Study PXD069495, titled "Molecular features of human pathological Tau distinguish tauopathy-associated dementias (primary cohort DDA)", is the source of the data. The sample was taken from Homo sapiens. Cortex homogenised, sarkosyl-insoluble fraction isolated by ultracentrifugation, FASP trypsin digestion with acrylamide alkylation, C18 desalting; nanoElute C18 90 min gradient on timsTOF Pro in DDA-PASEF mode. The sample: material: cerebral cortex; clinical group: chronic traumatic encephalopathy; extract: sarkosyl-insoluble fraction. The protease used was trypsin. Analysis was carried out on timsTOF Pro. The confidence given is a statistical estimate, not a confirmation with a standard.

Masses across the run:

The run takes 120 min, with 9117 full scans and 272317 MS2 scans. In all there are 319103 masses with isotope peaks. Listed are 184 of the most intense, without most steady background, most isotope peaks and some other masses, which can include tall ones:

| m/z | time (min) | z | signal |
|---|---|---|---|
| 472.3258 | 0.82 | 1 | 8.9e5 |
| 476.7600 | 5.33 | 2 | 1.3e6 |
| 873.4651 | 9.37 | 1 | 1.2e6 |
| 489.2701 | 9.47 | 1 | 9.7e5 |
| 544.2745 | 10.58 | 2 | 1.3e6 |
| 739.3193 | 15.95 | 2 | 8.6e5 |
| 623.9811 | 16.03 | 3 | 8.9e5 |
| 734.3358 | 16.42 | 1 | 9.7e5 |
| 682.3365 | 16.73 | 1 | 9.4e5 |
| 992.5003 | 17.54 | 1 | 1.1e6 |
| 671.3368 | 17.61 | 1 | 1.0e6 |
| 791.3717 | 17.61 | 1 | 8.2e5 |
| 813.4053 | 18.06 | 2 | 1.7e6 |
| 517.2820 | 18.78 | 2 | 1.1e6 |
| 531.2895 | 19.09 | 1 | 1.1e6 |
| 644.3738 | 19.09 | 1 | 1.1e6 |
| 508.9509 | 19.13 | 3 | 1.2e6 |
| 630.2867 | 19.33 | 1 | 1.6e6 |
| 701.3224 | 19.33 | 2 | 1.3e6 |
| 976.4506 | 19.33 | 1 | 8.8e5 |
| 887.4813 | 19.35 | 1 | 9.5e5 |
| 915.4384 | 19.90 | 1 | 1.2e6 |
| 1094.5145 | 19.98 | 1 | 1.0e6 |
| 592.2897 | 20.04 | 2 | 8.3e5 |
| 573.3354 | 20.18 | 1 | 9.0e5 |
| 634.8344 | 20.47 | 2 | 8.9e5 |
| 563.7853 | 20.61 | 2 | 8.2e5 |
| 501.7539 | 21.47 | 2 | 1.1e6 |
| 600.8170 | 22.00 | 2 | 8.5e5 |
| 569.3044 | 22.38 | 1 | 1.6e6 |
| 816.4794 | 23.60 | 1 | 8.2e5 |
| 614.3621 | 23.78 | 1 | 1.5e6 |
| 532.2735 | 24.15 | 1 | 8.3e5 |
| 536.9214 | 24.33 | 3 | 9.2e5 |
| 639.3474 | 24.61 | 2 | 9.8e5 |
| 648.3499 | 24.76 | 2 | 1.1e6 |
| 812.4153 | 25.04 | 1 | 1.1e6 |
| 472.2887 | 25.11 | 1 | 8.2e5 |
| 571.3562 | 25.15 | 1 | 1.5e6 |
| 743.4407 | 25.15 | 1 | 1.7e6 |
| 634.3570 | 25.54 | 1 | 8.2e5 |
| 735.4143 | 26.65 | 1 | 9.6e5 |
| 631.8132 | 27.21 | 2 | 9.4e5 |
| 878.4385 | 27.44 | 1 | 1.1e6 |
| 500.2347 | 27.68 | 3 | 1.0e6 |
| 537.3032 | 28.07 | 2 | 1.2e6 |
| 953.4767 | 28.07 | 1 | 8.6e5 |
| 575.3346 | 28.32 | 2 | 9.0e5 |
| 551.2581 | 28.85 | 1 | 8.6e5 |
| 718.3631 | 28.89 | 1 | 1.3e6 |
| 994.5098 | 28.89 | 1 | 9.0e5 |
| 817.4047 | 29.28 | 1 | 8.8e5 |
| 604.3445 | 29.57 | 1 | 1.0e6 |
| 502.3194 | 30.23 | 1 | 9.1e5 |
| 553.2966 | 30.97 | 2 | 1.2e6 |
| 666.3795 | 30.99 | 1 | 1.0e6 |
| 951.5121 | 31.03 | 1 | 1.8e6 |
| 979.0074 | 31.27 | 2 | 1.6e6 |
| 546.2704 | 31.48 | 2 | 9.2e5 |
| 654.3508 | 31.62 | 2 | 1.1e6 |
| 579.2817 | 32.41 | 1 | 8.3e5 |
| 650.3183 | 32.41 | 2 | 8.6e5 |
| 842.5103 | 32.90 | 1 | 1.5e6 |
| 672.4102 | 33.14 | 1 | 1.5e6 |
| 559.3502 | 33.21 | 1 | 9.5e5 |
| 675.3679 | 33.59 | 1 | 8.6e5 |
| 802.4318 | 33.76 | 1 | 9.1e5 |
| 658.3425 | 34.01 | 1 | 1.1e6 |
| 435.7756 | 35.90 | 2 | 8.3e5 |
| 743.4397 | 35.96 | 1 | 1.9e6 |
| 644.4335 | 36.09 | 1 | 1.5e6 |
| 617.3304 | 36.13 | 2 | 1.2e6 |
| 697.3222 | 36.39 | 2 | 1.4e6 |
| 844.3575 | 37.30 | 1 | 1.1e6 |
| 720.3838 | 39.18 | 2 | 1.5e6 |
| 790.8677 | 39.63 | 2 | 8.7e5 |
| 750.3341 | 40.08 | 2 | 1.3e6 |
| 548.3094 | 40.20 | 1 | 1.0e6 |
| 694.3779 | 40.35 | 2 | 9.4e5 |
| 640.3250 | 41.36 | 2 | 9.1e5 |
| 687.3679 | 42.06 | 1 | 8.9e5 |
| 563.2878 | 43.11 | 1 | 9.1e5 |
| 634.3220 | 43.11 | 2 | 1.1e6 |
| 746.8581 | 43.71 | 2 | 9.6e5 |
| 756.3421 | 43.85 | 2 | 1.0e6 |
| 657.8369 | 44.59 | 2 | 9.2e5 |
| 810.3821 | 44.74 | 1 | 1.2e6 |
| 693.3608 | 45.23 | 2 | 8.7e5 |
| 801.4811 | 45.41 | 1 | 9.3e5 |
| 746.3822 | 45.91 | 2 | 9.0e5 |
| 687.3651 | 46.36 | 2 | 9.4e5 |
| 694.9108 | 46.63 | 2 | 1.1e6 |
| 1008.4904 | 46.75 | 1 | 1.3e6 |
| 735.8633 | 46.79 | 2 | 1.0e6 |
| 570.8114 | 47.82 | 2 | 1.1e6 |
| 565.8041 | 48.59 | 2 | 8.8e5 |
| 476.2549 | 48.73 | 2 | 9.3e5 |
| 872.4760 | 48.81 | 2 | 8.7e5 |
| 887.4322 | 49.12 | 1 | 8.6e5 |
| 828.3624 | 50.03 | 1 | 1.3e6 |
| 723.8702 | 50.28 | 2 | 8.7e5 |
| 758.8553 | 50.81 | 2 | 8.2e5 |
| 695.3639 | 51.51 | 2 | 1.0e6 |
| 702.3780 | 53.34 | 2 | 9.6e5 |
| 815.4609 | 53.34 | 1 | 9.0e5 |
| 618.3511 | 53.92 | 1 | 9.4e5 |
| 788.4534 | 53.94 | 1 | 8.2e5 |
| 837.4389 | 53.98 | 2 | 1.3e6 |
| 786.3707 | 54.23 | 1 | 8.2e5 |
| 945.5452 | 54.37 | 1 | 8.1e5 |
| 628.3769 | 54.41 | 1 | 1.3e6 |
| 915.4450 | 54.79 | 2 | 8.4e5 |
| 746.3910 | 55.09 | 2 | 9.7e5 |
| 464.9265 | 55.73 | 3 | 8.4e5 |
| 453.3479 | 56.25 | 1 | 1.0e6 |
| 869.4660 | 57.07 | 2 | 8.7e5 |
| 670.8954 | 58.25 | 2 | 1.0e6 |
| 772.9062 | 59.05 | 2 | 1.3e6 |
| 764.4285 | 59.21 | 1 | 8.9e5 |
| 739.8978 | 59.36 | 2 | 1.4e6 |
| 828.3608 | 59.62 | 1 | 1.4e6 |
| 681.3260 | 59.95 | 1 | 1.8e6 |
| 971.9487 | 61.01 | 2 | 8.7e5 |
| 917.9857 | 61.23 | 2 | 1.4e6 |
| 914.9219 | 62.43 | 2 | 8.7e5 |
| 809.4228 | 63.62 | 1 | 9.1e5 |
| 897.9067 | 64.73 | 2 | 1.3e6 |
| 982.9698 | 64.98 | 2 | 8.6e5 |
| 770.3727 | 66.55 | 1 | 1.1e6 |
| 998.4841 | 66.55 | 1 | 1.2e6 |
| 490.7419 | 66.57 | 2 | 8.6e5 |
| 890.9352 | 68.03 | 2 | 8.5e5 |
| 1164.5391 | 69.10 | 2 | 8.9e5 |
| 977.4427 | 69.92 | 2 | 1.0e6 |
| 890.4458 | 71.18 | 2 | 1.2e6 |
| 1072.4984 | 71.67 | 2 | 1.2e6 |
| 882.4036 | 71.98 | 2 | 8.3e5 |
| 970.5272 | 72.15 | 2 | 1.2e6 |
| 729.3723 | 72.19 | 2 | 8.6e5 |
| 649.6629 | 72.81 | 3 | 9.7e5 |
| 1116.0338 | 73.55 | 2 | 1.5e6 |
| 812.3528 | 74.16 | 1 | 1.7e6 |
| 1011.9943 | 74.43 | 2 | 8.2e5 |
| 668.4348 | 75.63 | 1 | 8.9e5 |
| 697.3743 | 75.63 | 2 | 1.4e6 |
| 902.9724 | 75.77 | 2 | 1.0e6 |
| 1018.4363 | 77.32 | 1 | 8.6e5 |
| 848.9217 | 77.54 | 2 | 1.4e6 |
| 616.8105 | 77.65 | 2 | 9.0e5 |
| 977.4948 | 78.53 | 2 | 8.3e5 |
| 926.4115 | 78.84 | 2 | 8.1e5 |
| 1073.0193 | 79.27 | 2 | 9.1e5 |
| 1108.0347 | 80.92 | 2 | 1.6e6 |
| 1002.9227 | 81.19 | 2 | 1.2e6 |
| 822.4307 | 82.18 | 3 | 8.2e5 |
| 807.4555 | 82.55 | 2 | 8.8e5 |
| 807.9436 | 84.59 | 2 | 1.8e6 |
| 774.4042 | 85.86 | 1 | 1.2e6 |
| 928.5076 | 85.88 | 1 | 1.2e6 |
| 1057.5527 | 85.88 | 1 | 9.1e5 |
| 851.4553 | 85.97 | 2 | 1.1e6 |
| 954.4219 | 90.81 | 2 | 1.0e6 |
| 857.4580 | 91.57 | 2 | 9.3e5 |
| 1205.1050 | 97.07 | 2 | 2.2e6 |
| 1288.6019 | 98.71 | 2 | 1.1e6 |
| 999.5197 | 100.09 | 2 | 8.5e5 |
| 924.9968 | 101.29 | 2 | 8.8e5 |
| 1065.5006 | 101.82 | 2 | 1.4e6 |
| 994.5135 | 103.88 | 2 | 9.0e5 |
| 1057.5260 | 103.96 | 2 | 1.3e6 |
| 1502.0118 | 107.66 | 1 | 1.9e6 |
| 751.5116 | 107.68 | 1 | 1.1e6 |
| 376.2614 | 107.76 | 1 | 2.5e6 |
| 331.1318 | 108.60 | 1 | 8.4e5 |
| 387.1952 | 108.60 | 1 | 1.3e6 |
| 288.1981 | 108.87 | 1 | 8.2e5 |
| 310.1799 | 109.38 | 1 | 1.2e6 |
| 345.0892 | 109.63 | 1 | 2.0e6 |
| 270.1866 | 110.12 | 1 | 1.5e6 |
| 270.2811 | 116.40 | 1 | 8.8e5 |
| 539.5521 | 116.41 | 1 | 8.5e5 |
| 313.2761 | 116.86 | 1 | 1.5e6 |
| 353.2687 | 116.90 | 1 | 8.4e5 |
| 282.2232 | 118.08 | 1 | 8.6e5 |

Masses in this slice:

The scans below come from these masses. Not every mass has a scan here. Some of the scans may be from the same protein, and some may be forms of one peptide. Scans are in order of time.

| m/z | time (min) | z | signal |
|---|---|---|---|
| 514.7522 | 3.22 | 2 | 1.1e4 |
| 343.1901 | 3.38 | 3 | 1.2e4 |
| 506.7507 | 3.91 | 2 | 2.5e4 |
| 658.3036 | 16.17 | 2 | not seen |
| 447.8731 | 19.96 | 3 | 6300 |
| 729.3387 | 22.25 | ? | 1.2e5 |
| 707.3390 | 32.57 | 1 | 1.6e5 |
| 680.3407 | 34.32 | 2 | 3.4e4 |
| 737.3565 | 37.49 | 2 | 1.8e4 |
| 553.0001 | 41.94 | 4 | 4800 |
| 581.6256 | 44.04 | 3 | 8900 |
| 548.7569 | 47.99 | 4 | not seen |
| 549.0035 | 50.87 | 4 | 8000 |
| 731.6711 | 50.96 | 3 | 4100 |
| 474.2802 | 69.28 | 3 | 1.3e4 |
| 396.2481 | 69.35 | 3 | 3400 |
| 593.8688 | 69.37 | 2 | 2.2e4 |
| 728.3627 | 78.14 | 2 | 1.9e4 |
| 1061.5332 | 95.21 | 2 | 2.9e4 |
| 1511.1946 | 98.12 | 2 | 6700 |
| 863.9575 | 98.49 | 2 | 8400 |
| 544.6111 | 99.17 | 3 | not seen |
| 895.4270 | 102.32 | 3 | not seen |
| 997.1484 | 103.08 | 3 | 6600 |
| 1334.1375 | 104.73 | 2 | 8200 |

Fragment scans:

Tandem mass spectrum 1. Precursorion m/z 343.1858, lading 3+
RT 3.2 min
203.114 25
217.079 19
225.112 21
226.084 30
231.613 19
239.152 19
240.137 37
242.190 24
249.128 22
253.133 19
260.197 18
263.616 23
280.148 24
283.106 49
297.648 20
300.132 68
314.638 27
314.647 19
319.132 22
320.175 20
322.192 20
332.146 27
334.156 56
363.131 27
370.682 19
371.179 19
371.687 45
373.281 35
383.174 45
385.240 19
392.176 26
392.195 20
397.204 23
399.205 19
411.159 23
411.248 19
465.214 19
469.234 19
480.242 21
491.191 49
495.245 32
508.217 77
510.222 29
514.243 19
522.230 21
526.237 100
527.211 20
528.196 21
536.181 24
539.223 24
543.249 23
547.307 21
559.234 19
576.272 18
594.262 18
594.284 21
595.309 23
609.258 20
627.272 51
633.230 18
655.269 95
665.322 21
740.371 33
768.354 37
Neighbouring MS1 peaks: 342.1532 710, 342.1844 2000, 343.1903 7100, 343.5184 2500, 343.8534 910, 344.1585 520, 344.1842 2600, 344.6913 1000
Peak identities: b2-H2O 226.08; y2 260.20; b5(2+) 263.62; b3-H2O 283.11; b6-H2O(2+) 319.13; y3 373.28; b5-H2O 508.22; a6 627.27; b6 655.27; b7 768.35
Ranking:
1. QDGKD(-18.01)EIIK (0.25)
2. QD(-18.01)GKDEIIK (0.25)
3. QDGKDE(-18.01)IIK (0.25)
Too few site-determining ions to place the modification firmly.
From: Cytoplasmic FMR1-interacting protein 2 (CYFIP2, Q96F07), if the peptide is right

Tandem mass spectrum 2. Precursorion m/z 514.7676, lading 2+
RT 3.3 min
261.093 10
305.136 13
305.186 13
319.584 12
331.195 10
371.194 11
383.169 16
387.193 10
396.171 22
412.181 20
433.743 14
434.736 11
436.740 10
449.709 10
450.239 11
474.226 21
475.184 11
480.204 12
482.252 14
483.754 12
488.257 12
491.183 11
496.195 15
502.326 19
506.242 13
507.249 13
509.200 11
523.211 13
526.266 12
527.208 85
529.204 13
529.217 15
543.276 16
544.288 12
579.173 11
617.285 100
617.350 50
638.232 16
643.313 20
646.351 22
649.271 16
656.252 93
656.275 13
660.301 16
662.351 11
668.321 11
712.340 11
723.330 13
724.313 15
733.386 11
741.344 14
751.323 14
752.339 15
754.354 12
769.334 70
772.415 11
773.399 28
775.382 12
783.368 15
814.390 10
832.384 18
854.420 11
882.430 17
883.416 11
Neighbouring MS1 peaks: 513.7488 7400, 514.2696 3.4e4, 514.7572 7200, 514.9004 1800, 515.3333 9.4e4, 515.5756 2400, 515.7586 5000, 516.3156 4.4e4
Peak identities: b4 412.18; y4 502.33; b5-H2O 509.20; b5 527.21; y5 617.35; b6 656.25; a7 741.34; b7-H2O 751.32; b7 769.33
Ranking:
1. (-17.03)-QDGKDEIIK (0.99)
From: Cytoplasmic FMR1-interacting protein 2 (CYFIP2, Q96F07)

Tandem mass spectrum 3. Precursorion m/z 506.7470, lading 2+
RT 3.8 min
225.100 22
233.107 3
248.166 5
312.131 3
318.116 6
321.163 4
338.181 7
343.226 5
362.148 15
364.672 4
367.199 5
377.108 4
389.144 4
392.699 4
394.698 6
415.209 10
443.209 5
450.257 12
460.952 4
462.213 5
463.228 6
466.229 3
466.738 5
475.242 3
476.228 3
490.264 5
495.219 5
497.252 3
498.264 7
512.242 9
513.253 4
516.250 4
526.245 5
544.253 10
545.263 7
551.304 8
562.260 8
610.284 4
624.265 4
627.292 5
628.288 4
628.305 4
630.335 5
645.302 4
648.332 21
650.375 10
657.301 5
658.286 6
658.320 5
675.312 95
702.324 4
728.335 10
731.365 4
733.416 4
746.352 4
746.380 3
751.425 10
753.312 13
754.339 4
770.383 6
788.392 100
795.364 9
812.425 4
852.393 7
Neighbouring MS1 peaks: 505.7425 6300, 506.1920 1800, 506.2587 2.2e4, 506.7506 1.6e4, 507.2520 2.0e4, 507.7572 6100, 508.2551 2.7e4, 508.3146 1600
Peak identities: b2 225.10; b3 338.18; y6(2+) 394.70; y7(2+) 463.23; y4-NH3 495.22; y4 512.24; b6-H2O 657.30; y5-NH3 658.29; b6 675.31; y6-H2O 770.38; y6 788.39
Ranking:
1. SHIYSSYR (0.95)
From: Cytoplasmic FMR1-interacting protein 2 (CYFIP2, Q96F07)

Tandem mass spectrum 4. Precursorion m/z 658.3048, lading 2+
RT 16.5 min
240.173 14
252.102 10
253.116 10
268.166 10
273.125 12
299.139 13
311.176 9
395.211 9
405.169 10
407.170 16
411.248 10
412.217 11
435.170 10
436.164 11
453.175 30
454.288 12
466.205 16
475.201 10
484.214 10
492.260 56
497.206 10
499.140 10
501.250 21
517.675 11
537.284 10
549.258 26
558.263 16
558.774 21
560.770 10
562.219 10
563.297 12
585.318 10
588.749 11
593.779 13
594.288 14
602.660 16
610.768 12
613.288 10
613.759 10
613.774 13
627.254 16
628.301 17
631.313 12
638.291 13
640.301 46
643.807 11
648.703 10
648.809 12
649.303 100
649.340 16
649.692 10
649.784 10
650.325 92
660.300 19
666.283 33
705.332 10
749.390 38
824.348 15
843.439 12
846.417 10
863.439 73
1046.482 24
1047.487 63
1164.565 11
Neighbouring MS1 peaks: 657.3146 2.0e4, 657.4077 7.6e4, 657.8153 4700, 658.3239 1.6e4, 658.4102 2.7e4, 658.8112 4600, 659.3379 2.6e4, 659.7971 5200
Peak identities: y3 395.21; b4-H2O 435.17; b4 453.18; int(N(+0.98)HNV) 466.21; y4 492.26; y10-H2O(2+) 549.26; y10(2+) 558.26; y5 563.30; y11(2+) 593.78; a6 638.29; precursor-H2O(2+) 649.30; precursor-NH3(2+) 649.78; y6 650.33; b6 666.28; y7 749.39; b8 824.35; y8-NH3 846.42; y8 863.44
Ranking:
1. EAN(+0.98)HNVSAPYGR (0.85)
From: Cytoplasmic FMR1-interacting protein 2 (CYFIP2, Q96F07) (or a close relative)

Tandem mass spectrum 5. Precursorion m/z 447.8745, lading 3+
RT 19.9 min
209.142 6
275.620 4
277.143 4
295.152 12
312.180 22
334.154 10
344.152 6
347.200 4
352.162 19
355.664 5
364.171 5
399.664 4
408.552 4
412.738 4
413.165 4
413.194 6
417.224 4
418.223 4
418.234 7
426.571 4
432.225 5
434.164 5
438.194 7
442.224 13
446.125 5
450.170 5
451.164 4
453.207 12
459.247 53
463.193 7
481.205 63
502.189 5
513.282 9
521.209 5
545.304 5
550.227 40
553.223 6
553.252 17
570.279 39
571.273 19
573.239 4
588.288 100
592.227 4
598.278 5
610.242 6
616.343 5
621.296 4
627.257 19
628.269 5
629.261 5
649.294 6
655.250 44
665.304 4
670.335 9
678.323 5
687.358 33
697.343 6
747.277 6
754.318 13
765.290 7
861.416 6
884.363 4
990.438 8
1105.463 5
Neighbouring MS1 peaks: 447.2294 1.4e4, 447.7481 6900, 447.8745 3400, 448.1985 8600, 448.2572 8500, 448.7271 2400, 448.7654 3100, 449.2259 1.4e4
Peak identities: a2 209.14; y2-NH3 295.15; y2 312.18; b3-H2O 334.15; b3 352.16; y3-NH3 442.22; a4 453.21; y3 459.25; b4-H2O 463.19; b4 481.21; y4-H2O 570.28; y4 588.29; a5 627.26; b5 655.25; y5-NH3 670.34; y5 687.36; b6 754.32; y6 861.42; y7 990.44; y8 1105.46
Ranking:
1. HVDEC(+71.04)VEFHR (0.99)
From: Cytoplasmic FMR1-interacting protein 2 (CYFIP2, Q96F07) (or a close relative)

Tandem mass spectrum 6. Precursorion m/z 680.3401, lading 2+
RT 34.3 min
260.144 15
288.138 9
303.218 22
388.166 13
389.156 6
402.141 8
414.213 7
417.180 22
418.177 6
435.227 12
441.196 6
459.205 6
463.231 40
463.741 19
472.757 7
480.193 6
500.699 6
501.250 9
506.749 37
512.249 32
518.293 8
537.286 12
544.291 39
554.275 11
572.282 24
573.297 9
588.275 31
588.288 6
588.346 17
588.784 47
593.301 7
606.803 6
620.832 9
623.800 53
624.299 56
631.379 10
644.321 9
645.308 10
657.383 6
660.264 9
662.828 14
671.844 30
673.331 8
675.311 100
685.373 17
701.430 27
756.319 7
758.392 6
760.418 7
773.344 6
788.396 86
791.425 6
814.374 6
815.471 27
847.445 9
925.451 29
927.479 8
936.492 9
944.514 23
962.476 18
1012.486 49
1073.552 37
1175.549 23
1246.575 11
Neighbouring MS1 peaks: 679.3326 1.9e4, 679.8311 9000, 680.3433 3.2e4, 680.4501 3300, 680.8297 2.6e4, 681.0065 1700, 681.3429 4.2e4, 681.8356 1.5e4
Against scan 3, this peptide measures about 347.19 Da heavier. Recurring here: that scan's y4, y6 and y7(2+). Moved by the same mass: that scan's b2 to 572.28 (b5 here), b3 to 685.37 (b6 here).
Peak identities: int(YSH) 388.17; int(HIY) 414.21; b4 435.23; y7(2+) 463.23; int(YSHI) 501.25; y8(2+) 506.75; y4 512.25; a5 544.29; b5-H2O 554.28; b5 572.28; y9(2+) 588.28; y10(2+) 623.80; y10(2+) isotope 624.30; y5 675.31; b6 685.37; y6 788.40; y7 925.45; y8 1012.49; y9 1175.55; y10 1246.58
Ranking:
1. IAYSHIYSSYR (0.99)
From: Cytoplasmic FMR1-interacting protein 2 (CYFIP2, Q96F07)

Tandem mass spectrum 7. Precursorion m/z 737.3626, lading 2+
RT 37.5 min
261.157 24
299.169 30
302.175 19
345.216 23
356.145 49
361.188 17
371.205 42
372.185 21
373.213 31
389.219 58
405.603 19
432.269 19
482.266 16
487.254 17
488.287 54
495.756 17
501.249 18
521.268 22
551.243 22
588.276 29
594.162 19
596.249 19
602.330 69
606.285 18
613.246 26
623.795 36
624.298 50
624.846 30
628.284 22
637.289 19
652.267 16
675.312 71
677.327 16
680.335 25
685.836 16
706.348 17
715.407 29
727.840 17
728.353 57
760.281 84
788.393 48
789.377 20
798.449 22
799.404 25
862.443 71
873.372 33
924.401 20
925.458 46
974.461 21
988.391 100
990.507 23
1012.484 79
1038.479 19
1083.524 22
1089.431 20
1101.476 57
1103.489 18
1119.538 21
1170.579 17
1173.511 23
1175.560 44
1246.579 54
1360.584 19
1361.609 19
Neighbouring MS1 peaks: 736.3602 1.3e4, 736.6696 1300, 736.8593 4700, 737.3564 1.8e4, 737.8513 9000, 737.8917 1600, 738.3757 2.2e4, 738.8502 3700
Compared with scan 6, this peptide measures about 114.05 Da heavier. Shared peaks include scan 6's y5, y6, y7, y8, y9, y9(2+), y10 and y10(2+). Moved by the same mass: that scan's b6 to 799.40 (b7 here).
Peak identities: b3 299.17; y9(2+) 588.28; y10(2+) 623.80; y10(2+) isotope 624.30; y5 675.31; y11(2+) 680.34; precursor-H2O(2+) 728.35; y6 788.39; b7 799.40; y7 925.46; y8 1012.48; y9 1175.56; y10 1246.58
Ranking:
1. NIAYSHIYSSYR (0.99)
From: Cytoplasmic FMR1-interacting protein 2 (CYFIP2, Q96F07)

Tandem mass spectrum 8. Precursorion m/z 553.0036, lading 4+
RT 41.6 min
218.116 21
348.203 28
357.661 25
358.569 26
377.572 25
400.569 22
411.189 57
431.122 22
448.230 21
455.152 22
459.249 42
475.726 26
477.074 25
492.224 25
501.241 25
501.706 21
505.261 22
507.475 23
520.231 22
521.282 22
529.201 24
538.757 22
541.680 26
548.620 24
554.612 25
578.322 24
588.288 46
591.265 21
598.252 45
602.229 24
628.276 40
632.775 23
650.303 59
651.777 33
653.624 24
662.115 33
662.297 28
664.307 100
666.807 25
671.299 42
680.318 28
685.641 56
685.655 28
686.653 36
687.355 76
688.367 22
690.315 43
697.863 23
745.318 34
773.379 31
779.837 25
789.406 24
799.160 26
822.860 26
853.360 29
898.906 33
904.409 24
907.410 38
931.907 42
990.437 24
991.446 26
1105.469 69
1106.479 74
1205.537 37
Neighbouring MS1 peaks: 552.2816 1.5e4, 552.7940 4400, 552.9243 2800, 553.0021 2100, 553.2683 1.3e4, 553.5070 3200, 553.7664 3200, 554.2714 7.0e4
Relative to scan 5, this peptide measures about 867.38 Da heavier. Shared peaks include scan 5's y3, y4, y5, y7 and y8.
Peak identities: y3 459.25; y4 588.29; y10-H2O(2+) 662.30; y10(2+) 671.30; y17(3+) 685.64; y5 687.36; y13(2+) 822.86; y7 990.44; y7 isotope 991.45; y8 1105.47; y8 isotope 1106.48
Ranking:
1. GPPPTN(+0.98)GVM(+15.99)HVDEC(+71.04)VEFHR (0.80)
2. GPPPTNGVM(+15.99)HVDEC(+71.04)VEFHR isolated at M+1 (0.10)
The 1 Da shift has two readings: isotope or deamidation.
From: Cytoplasmic FMR1-interacting protein 2 (CYFIP2, Q96F07)

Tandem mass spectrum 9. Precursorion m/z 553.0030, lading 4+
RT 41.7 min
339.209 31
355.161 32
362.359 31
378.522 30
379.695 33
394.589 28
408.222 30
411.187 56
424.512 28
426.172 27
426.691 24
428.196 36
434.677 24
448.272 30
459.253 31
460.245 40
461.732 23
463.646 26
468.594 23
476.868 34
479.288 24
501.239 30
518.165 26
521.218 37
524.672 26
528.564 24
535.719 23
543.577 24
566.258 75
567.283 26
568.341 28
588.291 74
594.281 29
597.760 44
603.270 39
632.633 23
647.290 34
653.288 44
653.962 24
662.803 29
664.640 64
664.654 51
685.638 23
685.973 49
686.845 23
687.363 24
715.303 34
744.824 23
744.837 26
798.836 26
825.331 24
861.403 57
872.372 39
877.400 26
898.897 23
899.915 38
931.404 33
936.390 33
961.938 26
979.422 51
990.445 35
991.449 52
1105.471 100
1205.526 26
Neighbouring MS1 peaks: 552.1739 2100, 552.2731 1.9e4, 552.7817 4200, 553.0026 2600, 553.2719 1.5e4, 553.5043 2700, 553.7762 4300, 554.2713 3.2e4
Compared with scan 5, the neutral mass is about 867.38 Da heavier. The peaks in common include scan 5's y3, y4, y5, y6, y7 and y8.
Peak identities: int(PPTN(+0.98)) 411.19; y3 459.25; y4 588.29; y16(3+) 653.29; y10-NH3(2+) 662.80; y17(3+) 685.64; y17(3+) isotope 685.97; y5 687.36; y11(2+) 744.82; y6 861.40; y16(2+) 979.42; y7 990.45; y8 1105.47
Ranking:
1. GPPPTN(+0.98)GVM(+15.99)HVDEC(+71.04)VEFHR (0.65)
2. GPPP(+15.99)TN(+0.98)GVMHVDEC(+71.04)VEFHR (0.05)
Too few site-determining ions to place the modification firmly.
From: Cytoplasmic FMR1-interacting protein 2 (CYFIP2, Q96F07), if the peptide is right

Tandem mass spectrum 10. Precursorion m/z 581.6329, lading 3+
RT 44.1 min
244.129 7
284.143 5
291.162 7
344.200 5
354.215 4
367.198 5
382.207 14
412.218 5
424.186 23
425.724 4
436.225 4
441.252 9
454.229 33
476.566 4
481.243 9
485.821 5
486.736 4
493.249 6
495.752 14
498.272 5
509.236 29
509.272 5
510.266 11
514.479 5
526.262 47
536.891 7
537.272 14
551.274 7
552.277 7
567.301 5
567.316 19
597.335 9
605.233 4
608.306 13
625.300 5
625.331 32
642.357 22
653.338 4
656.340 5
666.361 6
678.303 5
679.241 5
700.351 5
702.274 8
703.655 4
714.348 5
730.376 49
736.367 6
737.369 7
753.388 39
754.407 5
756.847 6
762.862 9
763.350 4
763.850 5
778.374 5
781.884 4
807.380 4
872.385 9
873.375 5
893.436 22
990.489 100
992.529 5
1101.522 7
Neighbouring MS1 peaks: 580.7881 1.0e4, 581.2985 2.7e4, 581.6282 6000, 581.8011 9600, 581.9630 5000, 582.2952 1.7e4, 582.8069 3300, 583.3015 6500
Peak identities: b2 244.13; y3 291.16; int(PANV) 382.21; b4 412.22; int(PYY) 424.19; b8(2+) 425.72; y4 454.23; y8(2+) 495.75; b5-NH3 509.24; int(PANVQ) 510.27; b5 526.26; int(PYYL) 537.27; y5 567.32; a6 597.34; b6-NH3 608.31; b6 625.33; y6 730.38; b7-NH3 736.37; b7 753.39; y7 893.44; y8 990.49; y9-NH3 1101.52
Ranking:
1. DKPANVQPYYLYGSK (0.99)
From: Cytoplasmic FMR1-interacting protein 2 (CYFIP2, Q96F07)

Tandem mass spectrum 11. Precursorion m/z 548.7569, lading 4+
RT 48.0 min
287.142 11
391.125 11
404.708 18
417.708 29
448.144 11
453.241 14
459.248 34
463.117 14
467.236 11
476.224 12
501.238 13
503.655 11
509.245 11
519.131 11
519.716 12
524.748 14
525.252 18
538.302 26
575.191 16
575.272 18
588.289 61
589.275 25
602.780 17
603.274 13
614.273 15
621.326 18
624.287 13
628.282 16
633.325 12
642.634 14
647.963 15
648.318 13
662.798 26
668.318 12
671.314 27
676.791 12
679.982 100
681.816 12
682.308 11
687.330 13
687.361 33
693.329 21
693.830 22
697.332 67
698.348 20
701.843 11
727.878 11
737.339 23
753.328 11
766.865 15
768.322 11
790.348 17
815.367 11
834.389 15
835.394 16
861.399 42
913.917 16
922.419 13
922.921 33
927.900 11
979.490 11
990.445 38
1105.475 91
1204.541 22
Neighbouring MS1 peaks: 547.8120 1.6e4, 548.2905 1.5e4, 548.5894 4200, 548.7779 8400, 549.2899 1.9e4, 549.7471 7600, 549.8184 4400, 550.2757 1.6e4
Compared with scan 5, the neutral mass is about 850.40 Da heavier. The peaks in common include that scan's y3, y4, y5, y6, y7 and y8.
Peak identities: y3 459.25; y4 588.29; y9(2+) 602.78; y10-NH3(2+) 662.80; y10(2+) 671.31; y17(3+) 679.98; y5 687.36; b14(2+) 753.33; b9-NH3 834.39; b9-NH3 isotope 835.39; y6 861.40; y15-NH3(2+) 913.92; y15(2+) 922.42; y7 990.45; y8 1105.48; y9 1204.54
Ranking:
1. GPPPTNGVMHVDEC(+71.04)VEFHR (0.99)
From: Cytoplasmic FMR1-interacting protein 2 (CYFIP2, Q96F07)

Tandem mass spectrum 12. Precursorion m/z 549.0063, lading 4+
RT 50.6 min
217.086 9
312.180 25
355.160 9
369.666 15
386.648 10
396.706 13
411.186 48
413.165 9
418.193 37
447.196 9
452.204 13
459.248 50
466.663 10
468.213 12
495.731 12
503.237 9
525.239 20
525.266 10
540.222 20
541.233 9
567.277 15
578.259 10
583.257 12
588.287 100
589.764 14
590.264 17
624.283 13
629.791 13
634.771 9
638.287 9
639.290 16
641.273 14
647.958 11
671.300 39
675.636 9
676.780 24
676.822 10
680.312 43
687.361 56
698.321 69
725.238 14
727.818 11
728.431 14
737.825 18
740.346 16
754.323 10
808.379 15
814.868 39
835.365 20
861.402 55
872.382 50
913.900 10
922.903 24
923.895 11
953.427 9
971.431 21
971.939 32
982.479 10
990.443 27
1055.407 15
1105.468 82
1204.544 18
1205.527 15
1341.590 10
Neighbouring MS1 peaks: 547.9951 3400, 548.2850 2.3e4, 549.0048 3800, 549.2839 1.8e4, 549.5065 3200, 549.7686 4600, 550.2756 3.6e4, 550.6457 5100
Compared with scan 11, the neutral mass is about 1.00 Da heavier. The peaks in common include that scan's y3, y4, y5, y6, y7, y8, y9 and y10(2+). Shifted by that mass, divided by the ion's charge: scan 11's y15(2+) to 922.90, y17(3+) to 680.31.
Peak identities: y2 312.18; int(PPTN(+0.98)) 411.19; y3 459.25; y7(2+) 495.73; int(PPTN(+0.98)GV) 567.28; y4 588.29; y16(3+) 647.96; y10(2+) 671.30; y17(3+) 680.31; y5 687.36; y11-H2O(2+) 727.82; y13(2+) 814.87; b9-NH3 835.37; y6 861.40; y14(2+) 872.38; y15-H2O(2+) 913.90; y15(2+) 922.90; y16(2+) 971.43; y16(2+) isotope 971.94; y7 990.44; y8 1105.47; y9 1204.54; y10 1341.59
Ranking:
1. GPPPTN(+0.98)GVMHVDEC(+71.04)VEFHR (0.98)
From: Cytoplasmic FMR1-interacting protein 2 (CYFIP2, Q96F07)

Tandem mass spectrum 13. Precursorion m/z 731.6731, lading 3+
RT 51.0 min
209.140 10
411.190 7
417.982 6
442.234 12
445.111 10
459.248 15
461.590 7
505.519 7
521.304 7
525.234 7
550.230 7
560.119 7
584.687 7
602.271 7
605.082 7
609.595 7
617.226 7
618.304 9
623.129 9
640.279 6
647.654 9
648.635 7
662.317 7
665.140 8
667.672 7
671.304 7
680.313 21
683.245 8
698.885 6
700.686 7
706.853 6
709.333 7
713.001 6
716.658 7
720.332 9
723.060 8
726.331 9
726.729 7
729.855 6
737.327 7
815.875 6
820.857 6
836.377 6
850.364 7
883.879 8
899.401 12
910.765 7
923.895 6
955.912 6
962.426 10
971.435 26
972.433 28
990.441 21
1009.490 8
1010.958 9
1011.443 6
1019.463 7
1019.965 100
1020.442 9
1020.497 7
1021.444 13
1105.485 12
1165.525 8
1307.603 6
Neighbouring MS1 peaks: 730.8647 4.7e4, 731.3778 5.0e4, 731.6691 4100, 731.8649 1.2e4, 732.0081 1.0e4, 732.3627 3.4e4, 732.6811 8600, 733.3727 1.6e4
Same neutral mass as scan 12, in a different charge state and at about the same time. The peaks in common include that scan's y3, y7, y8, y10(2+), y16(2+) and y17(3+).
Peak identities: int(PPTN(+0.98)) 411.19; y3 459.25; int(C(+71.04)VEF) 550.23; b12(2+) 602.27; y10(2+) 671.30; y17(3+) 680.31; y16-H2O(2+) 962.43; y16(2+) 971.44; b10-NH3 972.43; y7 990.44; y17-H2O(2+) 1010.96; y17-NH3(2+) 1011.44; y17(2+) 1019.97; y8 1105.49
Ranking:
1. GPPPTN(+0.98)GVMHVDEC(+71.04)VEFHR (0.65)
From: Cytoplasmic FMR1-interacting protein 2 (CYFIP2, Q96F07), if the peptide is right

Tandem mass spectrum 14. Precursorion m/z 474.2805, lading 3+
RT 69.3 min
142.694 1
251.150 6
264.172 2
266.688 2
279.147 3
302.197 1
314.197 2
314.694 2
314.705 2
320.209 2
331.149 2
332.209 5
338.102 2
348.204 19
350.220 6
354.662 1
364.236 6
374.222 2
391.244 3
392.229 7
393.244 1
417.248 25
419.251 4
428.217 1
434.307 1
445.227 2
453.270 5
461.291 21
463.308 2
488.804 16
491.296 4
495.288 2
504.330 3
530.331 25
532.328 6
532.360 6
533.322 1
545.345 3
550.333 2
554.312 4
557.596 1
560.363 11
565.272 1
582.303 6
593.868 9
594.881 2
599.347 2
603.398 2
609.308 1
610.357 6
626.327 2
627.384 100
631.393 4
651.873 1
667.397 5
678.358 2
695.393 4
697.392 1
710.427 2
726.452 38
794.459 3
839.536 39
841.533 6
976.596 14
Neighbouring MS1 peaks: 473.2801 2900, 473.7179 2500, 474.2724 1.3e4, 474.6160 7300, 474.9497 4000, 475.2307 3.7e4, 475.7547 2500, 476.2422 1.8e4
Peak identities: int(LH) 251.15; y5(2+) 314.20; b6(2+) 348.20; int(HLV) 350.22; int(LHL) 364.24; y3 417.25; int(PLIE) 453.27; int(PLHL) 461.29; y8(2+) 488.80; y4 530.33; y9(2+) 545.35; b10-H2O(2+) 550.33; a5 554.31; b5 582.30; y10(2+) 593.87; y5-NH3 610.36; y5 627.38; a6 667.40; b6 695.39; y6 726.45; b7 794.46; y7 839.54; y8 976.60
Ranking:
1. YAPLHLVPLIER (0.99)
From: Cytoplasmic FMR1-interacting protein 2 (CYFIP2, Q96F07) (or a close relative)

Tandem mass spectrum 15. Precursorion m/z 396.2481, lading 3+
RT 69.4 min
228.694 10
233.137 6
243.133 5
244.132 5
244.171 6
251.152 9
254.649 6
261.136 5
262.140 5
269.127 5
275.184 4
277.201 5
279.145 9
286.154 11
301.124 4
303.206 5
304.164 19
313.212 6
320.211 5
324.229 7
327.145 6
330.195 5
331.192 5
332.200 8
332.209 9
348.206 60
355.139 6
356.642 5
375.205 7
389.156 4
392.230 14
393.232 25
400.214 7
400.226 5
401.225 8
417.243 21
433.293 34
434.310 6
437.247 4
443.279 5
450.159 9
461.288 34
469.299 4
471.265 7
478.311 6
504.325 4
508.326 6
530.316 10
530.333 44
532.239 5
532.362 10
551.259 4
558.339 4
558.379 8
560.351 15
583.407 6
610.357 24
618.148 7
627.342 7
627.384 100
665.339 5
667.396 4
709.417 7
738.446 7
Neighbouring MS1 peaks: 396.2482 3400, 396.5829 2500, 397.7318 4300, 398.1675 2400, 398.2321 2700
Relative to scan 14, this peptide measures about 234.10 Da lighter. Shared peaks include scan 14's y3, y4 and y5. Shifted by that mass: that scan's b5 to 348.21 (b3 here), b6 to 461.29 (b4 here), b7 to 560.35 (b5 here).
Peak identities: int(IE) 243.13; int(LH) 251.15; y2-H2O 286.15; y2 304.16; a3 320.21; int(PLI) 324.23; b3-H2O 330.20; b3 348.21; y3-NH3 400.21; y3 417.24; b8-H2O(2+) 433.29; b4-H2O 443.28; b4 461.29; y4 530.33; a5 532.36; b5 560.35; y5-NH3 610.36; y5 627.38; y6-NH3 709.42
Ranking:
1. PLHLVPLIER (0.99)
From: Cytoplasmic FMR1-interacting protein 2 (CYFIP2, Q96F07) (or a close relative)

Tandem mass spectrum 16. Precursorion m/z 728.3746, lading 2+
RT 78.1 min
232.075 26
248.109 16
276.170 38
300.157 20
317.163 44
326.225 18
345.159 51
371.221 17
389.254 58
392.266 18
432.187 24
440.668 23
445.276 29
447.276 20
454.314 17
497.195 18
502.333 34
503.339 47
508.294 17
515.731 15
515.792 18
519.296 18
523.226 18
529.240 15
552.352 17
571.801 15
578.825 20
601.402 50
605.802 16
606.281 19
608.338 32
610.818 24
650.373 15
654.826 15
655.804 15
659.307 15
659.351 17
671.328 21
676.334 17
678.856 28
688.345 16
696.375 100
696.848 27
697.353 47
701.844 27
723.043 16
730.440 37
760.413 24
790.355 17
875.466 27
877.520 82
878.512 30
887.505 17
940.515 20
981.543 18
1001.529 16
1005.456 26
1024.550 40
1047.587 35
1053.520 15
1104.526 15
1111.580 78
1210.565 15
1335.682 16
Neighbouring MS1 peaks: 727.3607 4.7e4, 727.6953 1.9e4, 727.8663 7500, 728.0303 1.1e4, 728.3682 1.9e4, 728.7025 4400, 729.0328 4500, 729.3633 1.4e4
Peak identities: b2 232.08; y2 276.17; a3 317.16; b3 345.16; y3 389.25; b4 432.19; y4 502.33; int(M(+15.99)FEV) 523.23; y5 601.40; precursor-CH4SO(2+) 696.38; y6 730.44; y7 877.52; y8 1024.55; y9-CH4SO 1047.59; y9 1111.58
Ranking:
1. C(+71.04)GLSM(+15.99)FEVILTR (0.99)
From: Cytoplasmic FMR1-interacting protein 2 (CYFIP2, Q96F07) (or a close relative)

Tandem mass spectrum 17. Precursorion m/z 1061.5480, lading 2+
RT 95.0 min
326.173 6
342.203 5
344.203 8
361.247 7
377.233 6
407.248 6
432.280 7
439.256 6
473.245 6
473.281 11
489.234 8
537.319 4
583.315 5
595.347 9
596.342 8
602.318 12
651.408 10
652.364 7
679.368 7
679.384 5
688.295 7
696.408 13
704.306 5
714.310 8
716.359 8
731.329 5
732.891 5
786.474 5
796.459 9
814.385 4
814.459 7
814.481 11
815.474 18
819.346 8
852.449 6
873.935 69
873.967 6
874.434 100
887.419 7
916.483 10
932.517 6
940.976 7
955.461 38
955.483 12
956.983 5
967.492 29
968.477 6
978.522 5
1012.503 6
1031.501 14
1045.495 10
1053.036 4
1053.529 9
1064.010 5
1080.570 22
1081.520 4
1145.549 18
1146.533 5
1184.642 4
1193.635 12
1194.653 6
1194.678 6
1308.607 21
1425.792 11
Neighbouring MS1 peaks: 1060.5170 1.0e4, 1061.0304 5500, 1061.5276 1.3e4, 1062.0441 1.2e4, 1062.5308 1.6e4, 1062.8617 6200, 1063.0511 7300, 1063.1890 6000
Peak identities: int(PLD) 326.17; int(LDL) 342.20; y3 361.25; y4 432.28; int(PLDL) 439.26; b4 473.28; int(YPLD) 489.23; y5 595.35; int(PLDLY) 602.32; int(PLDLYN) 716.36; a7 786.47; b7-H2O 796.46; b7 814.48; y15(2+) 873.94; y15(2+) isotope 874.43; y8 916.48; y16(2+) 955.46; y9 1031.50; precursor-NH3(2+) 1053.04; precursor-NH3(2+) isotope 1053.53; y10 1145.55; y11 1308.61
Ranking:
1. VLYPLDLYNDSAYYALTK (0.99)
From: Cytoplasmic FMR1-interacting protein 2 (CYFIP2, Q96F07)

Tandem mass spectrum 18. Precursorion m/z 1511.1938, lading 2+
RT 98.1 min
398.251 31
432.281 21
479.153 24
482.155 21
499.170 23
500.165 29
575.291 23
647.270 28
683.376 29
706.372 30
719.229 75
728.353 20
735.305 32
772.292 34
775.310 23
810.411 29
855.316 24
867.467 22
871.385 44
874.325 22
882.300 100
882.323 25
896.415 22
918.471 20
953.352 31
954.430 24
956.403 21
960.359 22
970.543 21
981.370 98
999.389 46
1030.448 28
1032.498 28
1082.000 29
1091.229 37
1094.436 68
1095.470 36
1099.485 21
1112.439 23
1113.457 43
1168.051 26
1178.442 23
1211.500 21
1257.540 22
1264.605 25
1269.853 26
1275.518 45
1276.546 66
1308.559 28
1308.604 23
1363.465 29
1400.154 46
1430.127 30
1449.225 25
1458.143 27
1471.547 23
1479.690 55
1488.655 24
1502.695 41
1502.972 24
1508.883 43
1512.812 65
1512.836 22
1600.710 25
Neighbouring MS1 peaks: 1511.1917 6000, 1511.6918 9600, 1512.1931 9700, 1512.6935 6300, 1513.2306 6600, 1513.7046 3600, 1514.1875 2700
Peak identities: y4 432.28; b6-H2O 719.23; b7-H2O 882.30; b8-H2O 981.37; b8 999.39; b9-H2O 1094.44; b10-H2O 1257.54; b10 1275.52; y11 1308.60; precursor-NH3(2+) 1502.70; b13 1600.71
Ranking:
1. EPSM(+15.99)M(+15.99)EYVLYPLDLYNDSAYYALTK (0.60)
From: Cytoplasmic FMR1-interacting protein 2 (CYFIP2, Q96F07), if the peptide is right

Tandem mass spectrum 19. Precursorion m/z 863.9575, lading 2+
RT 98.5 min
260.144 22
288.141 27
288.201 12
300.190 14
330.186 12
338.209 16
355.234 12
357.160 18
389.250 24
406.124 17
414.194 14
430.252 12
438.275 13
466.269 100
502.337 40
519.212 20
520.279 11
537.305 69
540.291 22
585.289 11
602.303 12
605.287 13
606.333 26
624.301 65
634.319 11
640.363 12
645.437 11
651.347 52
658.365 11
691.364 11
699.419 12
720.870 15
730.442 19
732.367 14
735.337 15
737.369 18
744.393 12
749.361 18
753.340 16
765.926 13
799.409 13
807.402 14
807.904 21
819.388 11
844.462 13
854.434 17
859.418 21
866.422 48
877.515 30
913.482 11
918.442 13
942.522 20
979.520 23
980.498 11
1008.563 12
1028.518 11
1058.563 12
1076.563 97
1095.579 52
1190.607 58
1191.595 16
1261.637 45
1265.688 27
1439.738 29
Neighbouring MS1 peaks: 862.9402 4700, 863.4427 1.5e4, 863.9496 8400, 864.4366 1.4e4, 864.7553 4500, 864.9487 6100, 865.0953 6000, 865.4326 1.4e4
Compared with scan 16, this peptide measures about 271.17 Da heavier. Shared peaks include scan 16's y3, y4, y6 and y7.
Peak identities: a2 260.14; b2 288.14; y3 389.25; int(C(+71.04)C(+71.04)G) 406.12; y7-H2O(2+) 430.25; y4 502.34; b4 519.21; y6 730.44; y13(2+) 807.40; y13(2+) isotope 807.90; y7 877.52; y8 1008.56; y9 1095.58; y11 1265.69; y12 1439.74
Ranking:
1. LC(+71.04)C(+71.04)GLSMFEVILTR (0.90)
From: Cytoplasmic FMR1-interacting protein 2 (CYFIP2, Q96F07) (or a close relative)

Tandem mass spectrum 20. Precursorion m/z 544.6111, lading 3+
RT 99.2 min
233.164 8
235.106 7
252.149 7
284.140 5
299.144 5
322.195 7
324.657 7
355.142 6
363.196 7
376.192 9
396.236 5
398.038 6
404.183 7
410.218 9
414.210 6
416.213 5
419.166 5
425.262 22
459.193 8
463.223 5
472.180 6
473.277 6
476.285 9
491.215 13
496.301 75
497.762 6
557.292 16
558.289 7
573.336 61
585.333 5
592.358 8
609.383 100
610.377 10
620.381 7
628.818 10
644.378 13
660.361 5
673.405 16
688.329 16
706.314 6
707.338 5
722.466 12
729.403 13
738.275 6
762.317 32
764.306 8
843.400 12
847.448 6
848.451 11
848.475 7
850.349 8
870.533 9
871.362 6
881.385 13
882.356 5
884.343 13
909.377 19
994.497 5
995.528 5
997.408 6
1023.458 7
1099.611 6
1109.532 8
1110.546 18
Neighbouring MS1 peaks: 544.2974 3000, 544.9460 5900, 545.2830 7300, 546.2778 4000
Peak identities: a2 235.11; b3 376.19; y7(2+) 497.76; y9(2+) 628.82; y5 673.41; y6 847.45; y8 1109.53
Ranking:
1. FDLFDFC(+71.04)YHLLK (0.90)
From: Cytoplasmic FMR1-interacting protein 2 (CYFIP2, Q96F07)
Probable second peptide in the scan: C(+71.04)PFIDDFILALHR (3+), giving y3 425.26; y4 496.30; y5 609.38; y6 722.47; b6 762.32; b7 909.38

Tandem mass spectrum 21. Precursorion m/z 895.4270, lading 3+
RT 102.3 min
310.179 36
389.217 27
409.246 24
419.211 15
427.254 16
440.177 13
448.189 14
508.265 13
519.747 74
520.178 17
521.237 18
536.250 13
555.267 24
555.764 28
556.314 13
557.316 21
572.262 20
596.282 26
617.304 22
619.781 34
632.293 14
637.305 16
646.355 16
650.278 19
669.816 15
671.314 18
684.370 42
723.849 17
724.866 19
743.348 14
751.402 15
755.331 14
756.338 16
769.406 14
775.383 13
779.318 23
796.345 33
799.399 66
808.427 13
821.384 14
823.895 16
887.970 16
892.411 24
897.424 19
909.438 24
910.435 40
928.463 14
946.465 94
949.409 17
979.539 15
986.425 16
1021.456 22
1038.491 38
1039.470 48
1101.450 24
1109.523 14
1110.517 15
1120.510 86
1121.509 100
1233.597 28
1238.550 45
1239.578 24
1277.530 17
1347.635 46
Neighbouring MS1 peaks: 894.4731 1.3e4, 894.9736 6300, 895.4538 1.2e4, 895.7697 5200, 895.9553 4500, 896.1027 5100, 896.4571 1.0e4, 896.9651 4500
Peak identities: y2 310.18; b3 389.22; y3 409.25; y4 556.31; y9(2+) 617.30; b5-NH3 650.28; y5 684.37; y11(2+) 723.85; b6-NH3 779.32; b6 796.35; y6 799.40; y13(2+) 823.90; b7-NH3 892.41; b7 909.44; y7-H2O 928.46; y7 946.47; b8-NH3 1021.46; b8 1038.49; b9 1109.52; b9 isotope 1110.52; y8 1120.51; y8 isotope 1121.51; y9 1233.60; b10 1238.55; y10 1347.64
Ranking:
1. QFLYDEIEAEVNLC(+71.04)FDQFVYK (0.99)
From: Cytoplasmic FMR1-interacting protein 2 (CYFIP2, Q96F07) (or a close relative)

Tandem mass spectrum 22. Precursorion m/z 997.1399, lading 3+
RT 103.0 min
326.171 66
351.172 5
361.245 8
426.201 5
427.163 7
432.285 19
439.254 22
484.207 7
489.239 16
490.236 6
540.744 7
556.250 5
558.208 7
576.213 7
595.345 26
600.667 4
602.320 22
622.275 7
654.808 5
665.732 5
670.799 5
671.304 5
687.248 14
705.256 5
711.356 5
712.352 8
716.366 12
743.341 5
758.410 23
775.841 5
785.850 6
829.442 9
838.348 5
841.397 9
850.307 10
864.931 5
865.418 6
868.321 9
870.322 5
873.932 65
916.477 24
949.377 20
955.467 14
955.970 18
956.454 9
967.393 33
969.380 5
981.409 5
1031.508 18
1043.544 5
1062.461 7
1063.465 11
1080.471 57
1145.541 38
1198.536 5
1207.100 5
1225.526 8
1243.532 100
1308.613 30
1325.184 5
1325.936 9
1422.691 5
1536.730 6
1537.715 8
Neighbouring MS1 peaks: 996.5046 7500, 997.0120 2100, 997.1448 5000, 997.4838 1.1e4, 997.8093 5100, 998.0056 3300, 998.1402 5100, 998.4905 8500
Compared with scan 17, this peptide measures about 867.32 Da heavier. Shared peaks include scan 17's y4, y5, y8, y9, y10, y11, y15(2+) and y16(2+).
Peak identities: int(PLD) 326.17; y3 361.25; b4-H2O 427.16; y4 432.29; int(PLDL) 439.25; b5-H2O 558.21; b5 576.21; y5 595.35; int(PLDLY) 602.32; y11(2+) 654.81; b6-H2O 687.25; b6 705.26; y12(2+) 711.36; int(PLDLYN) 716.37; y6 758.41; y7 829.44; b7-H2O 850.31; y15-H2O(2+) 864.93; y15-NH3(2+) 865.42; b7 868.32; y15(2+) 873.93; y8 916.48; b8-H2O 949.38; y16(2+) 955.47; y16(2+) isotope 955.97; b8 967.39; y9 1031.51; b9-H2O 1062.46; b9 1080.47; y10 1145.54; b10-H2O 1225.53; b10 1243.53; y11 1308.61; y13 1536.73
Ranking:
1. EPSMMEYVLYPLDLYNDSAYYALTK (0.99)
From: Cytoplasmic FMR1-interacting protein 2 (CYFIP2, Q96F07)

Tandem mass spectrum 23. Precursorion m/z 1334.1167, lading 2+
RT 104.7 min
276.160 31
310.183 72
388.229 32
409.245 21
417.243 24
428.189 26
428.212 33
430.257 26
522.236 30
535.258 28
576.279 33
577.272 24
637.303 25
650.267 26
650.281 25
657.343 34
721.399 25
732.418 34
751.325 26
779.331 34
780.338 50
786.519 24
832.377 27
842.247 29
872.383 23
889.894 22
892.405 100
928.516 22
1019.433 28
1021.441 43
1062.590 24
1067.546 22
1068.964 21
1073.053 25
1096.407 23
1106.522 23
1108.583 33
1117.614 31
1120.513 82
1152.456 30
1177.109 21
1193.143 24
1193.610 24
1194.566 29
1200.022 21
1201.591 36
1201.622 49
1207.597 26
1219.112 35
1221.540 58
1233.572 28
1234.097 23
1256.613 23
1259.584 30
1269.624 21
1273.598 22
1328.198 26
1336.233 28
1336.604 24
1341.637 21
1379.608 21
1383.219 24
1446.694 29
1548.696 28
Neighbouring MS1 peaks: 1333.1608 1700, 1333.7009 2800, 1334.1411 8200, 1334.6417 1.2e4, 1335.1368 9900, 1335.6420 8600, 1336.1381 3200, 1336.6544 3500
Against scan 21, this peptide measures about 17.04 Da lighter. The peaks in common include that scan's y3 and y8. Moved by the same mass: scan 21's b7 to 892.41, b8 to 1021.44.
Peak identities: y3 409.25; b4 535.26; b5 650.28; a6 751.33; b6 779.33; b7 892.41; b8 1021.44; y8 1120.51; b10 1221.54; y20-H2O(2+) 1269.62; y11 1446.69
Ranking:
1. (-17.03)-QFLYDEIEAEVNLC(+71.04)FDQFVYK (0.90)
From: Cytoplasmic FMR1-interacting protein 2 (CYFIP2, Q96F07) (or a close relative)

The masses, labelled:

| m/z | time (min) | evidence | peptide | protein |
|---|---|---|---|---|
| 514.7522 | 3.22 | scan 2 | (-17.03)-QDGKDEIIK | CYFIP2 |
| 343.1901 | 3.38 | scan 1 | QDGKD(-18.01)EIIK (only a guess) | CYFIP2, if the peptide is right |
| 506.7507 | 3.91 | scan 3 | SHIYSSYR | CYFIP2 |
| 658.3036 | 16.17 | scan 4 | EAN(+0.98)HNVSAPYGR | CYFIP2 (or a close relative) |
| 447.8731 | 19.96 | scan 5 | HVDEC(+71.04)VEFHR | CYFIP2 (or a close relative) |
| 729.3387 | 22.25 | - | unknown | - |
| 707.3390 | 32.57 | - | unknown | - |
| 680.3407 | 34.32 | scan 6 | IAYSHIYSSYR | CYFIP2 |
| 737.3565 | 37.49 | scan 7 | NIAYSHIYSSYR | CYFIP2 |
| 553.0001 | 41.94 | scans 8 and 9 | GPPPTN(+0.98)GVM(+15.99)HVDEC(+71.04)VEFHR (uncertain) | CYFIP2 |
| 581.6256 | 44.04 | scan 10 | DKPANVQPYYLYGSK | CYFIP2 |
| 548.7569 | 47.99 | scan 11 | GPPPTNGVMHVDEC(+71.04)VEFHR | CYFIP2 |
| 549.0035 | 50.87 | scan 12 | GPPPTN(+0.98)GVMHVDEC(+71.04)VEFHR | CYFIP2 |
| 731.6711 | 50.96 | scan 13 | GPPPTN(+0.98)GVMHVDEC(+71.04)VEFHR (uncertain) | CYFIP2, if the peptide is right |
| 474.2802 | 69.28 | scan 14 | YAPLHLVPLIER | CYFIP2 (or a close relative) |
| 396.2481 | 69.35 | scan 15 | PLHLVPLIER | CYFIP2 (or a close relative) |
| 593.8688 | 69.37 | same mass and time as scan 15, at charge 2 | PLHLVPLIER | CYFIP2 (or a close relative) |
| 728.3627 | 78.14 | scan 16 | C(+71.04)GLSM(+15.99)FEVILTR | CYFIP2 (or a close relative) |
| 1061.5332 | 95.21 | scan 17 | VLYPLDLYNDSAYYALTK | CYFIP2 |
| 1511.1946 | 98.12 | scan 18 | EPSM(+15.99)M(+15.99)EYVLYPLDLYNDSAYYALTK (uncertain) | CYFIP2, if the peptide is right |
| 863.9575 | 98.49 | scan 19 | LC(+71.04)C(+71.04)GLSMFEVILTR | CYFIP2 (or a close relative) |
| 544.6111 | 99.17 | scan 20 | FDLFDFC(+71.04)YHLLK | CYFIP2 |
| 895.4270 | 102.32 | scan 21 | QFLYDEIEAEVNLC(+71.04)FDQFVYK | CYFIP2 (or a close relative) |
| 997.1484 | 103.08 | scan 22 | EPSMMEYVLYPLDLYNDSAYYALTK | CYFIP2 |
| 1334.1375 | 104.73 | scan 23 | (-17.03)-QFLYDEIEAEVNLC(+71.04)FDQFVYK | CYFIP2 (or a close relative) |

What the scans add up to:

- Scans 2, 3, 4, 5, 6, 7, 8, 10, 11, 12, 14, 15, 16, 17, 19, 20, 21, 22 and 23: 16 peptides of Cytoplasmic FMR1-interacting protein 2 (CYFIP2, Q96F07). These scans cover residues 681-705, 709-729, 851-862, 902-916, 919-930, 1078-1089, 1110-1123, 1135-1153, 1198-1209 and 1213-1221 of its 1278 residues. 7 of the peptides could also come from a close relative. Scans 1, 9, 13 and 18 may belong here too.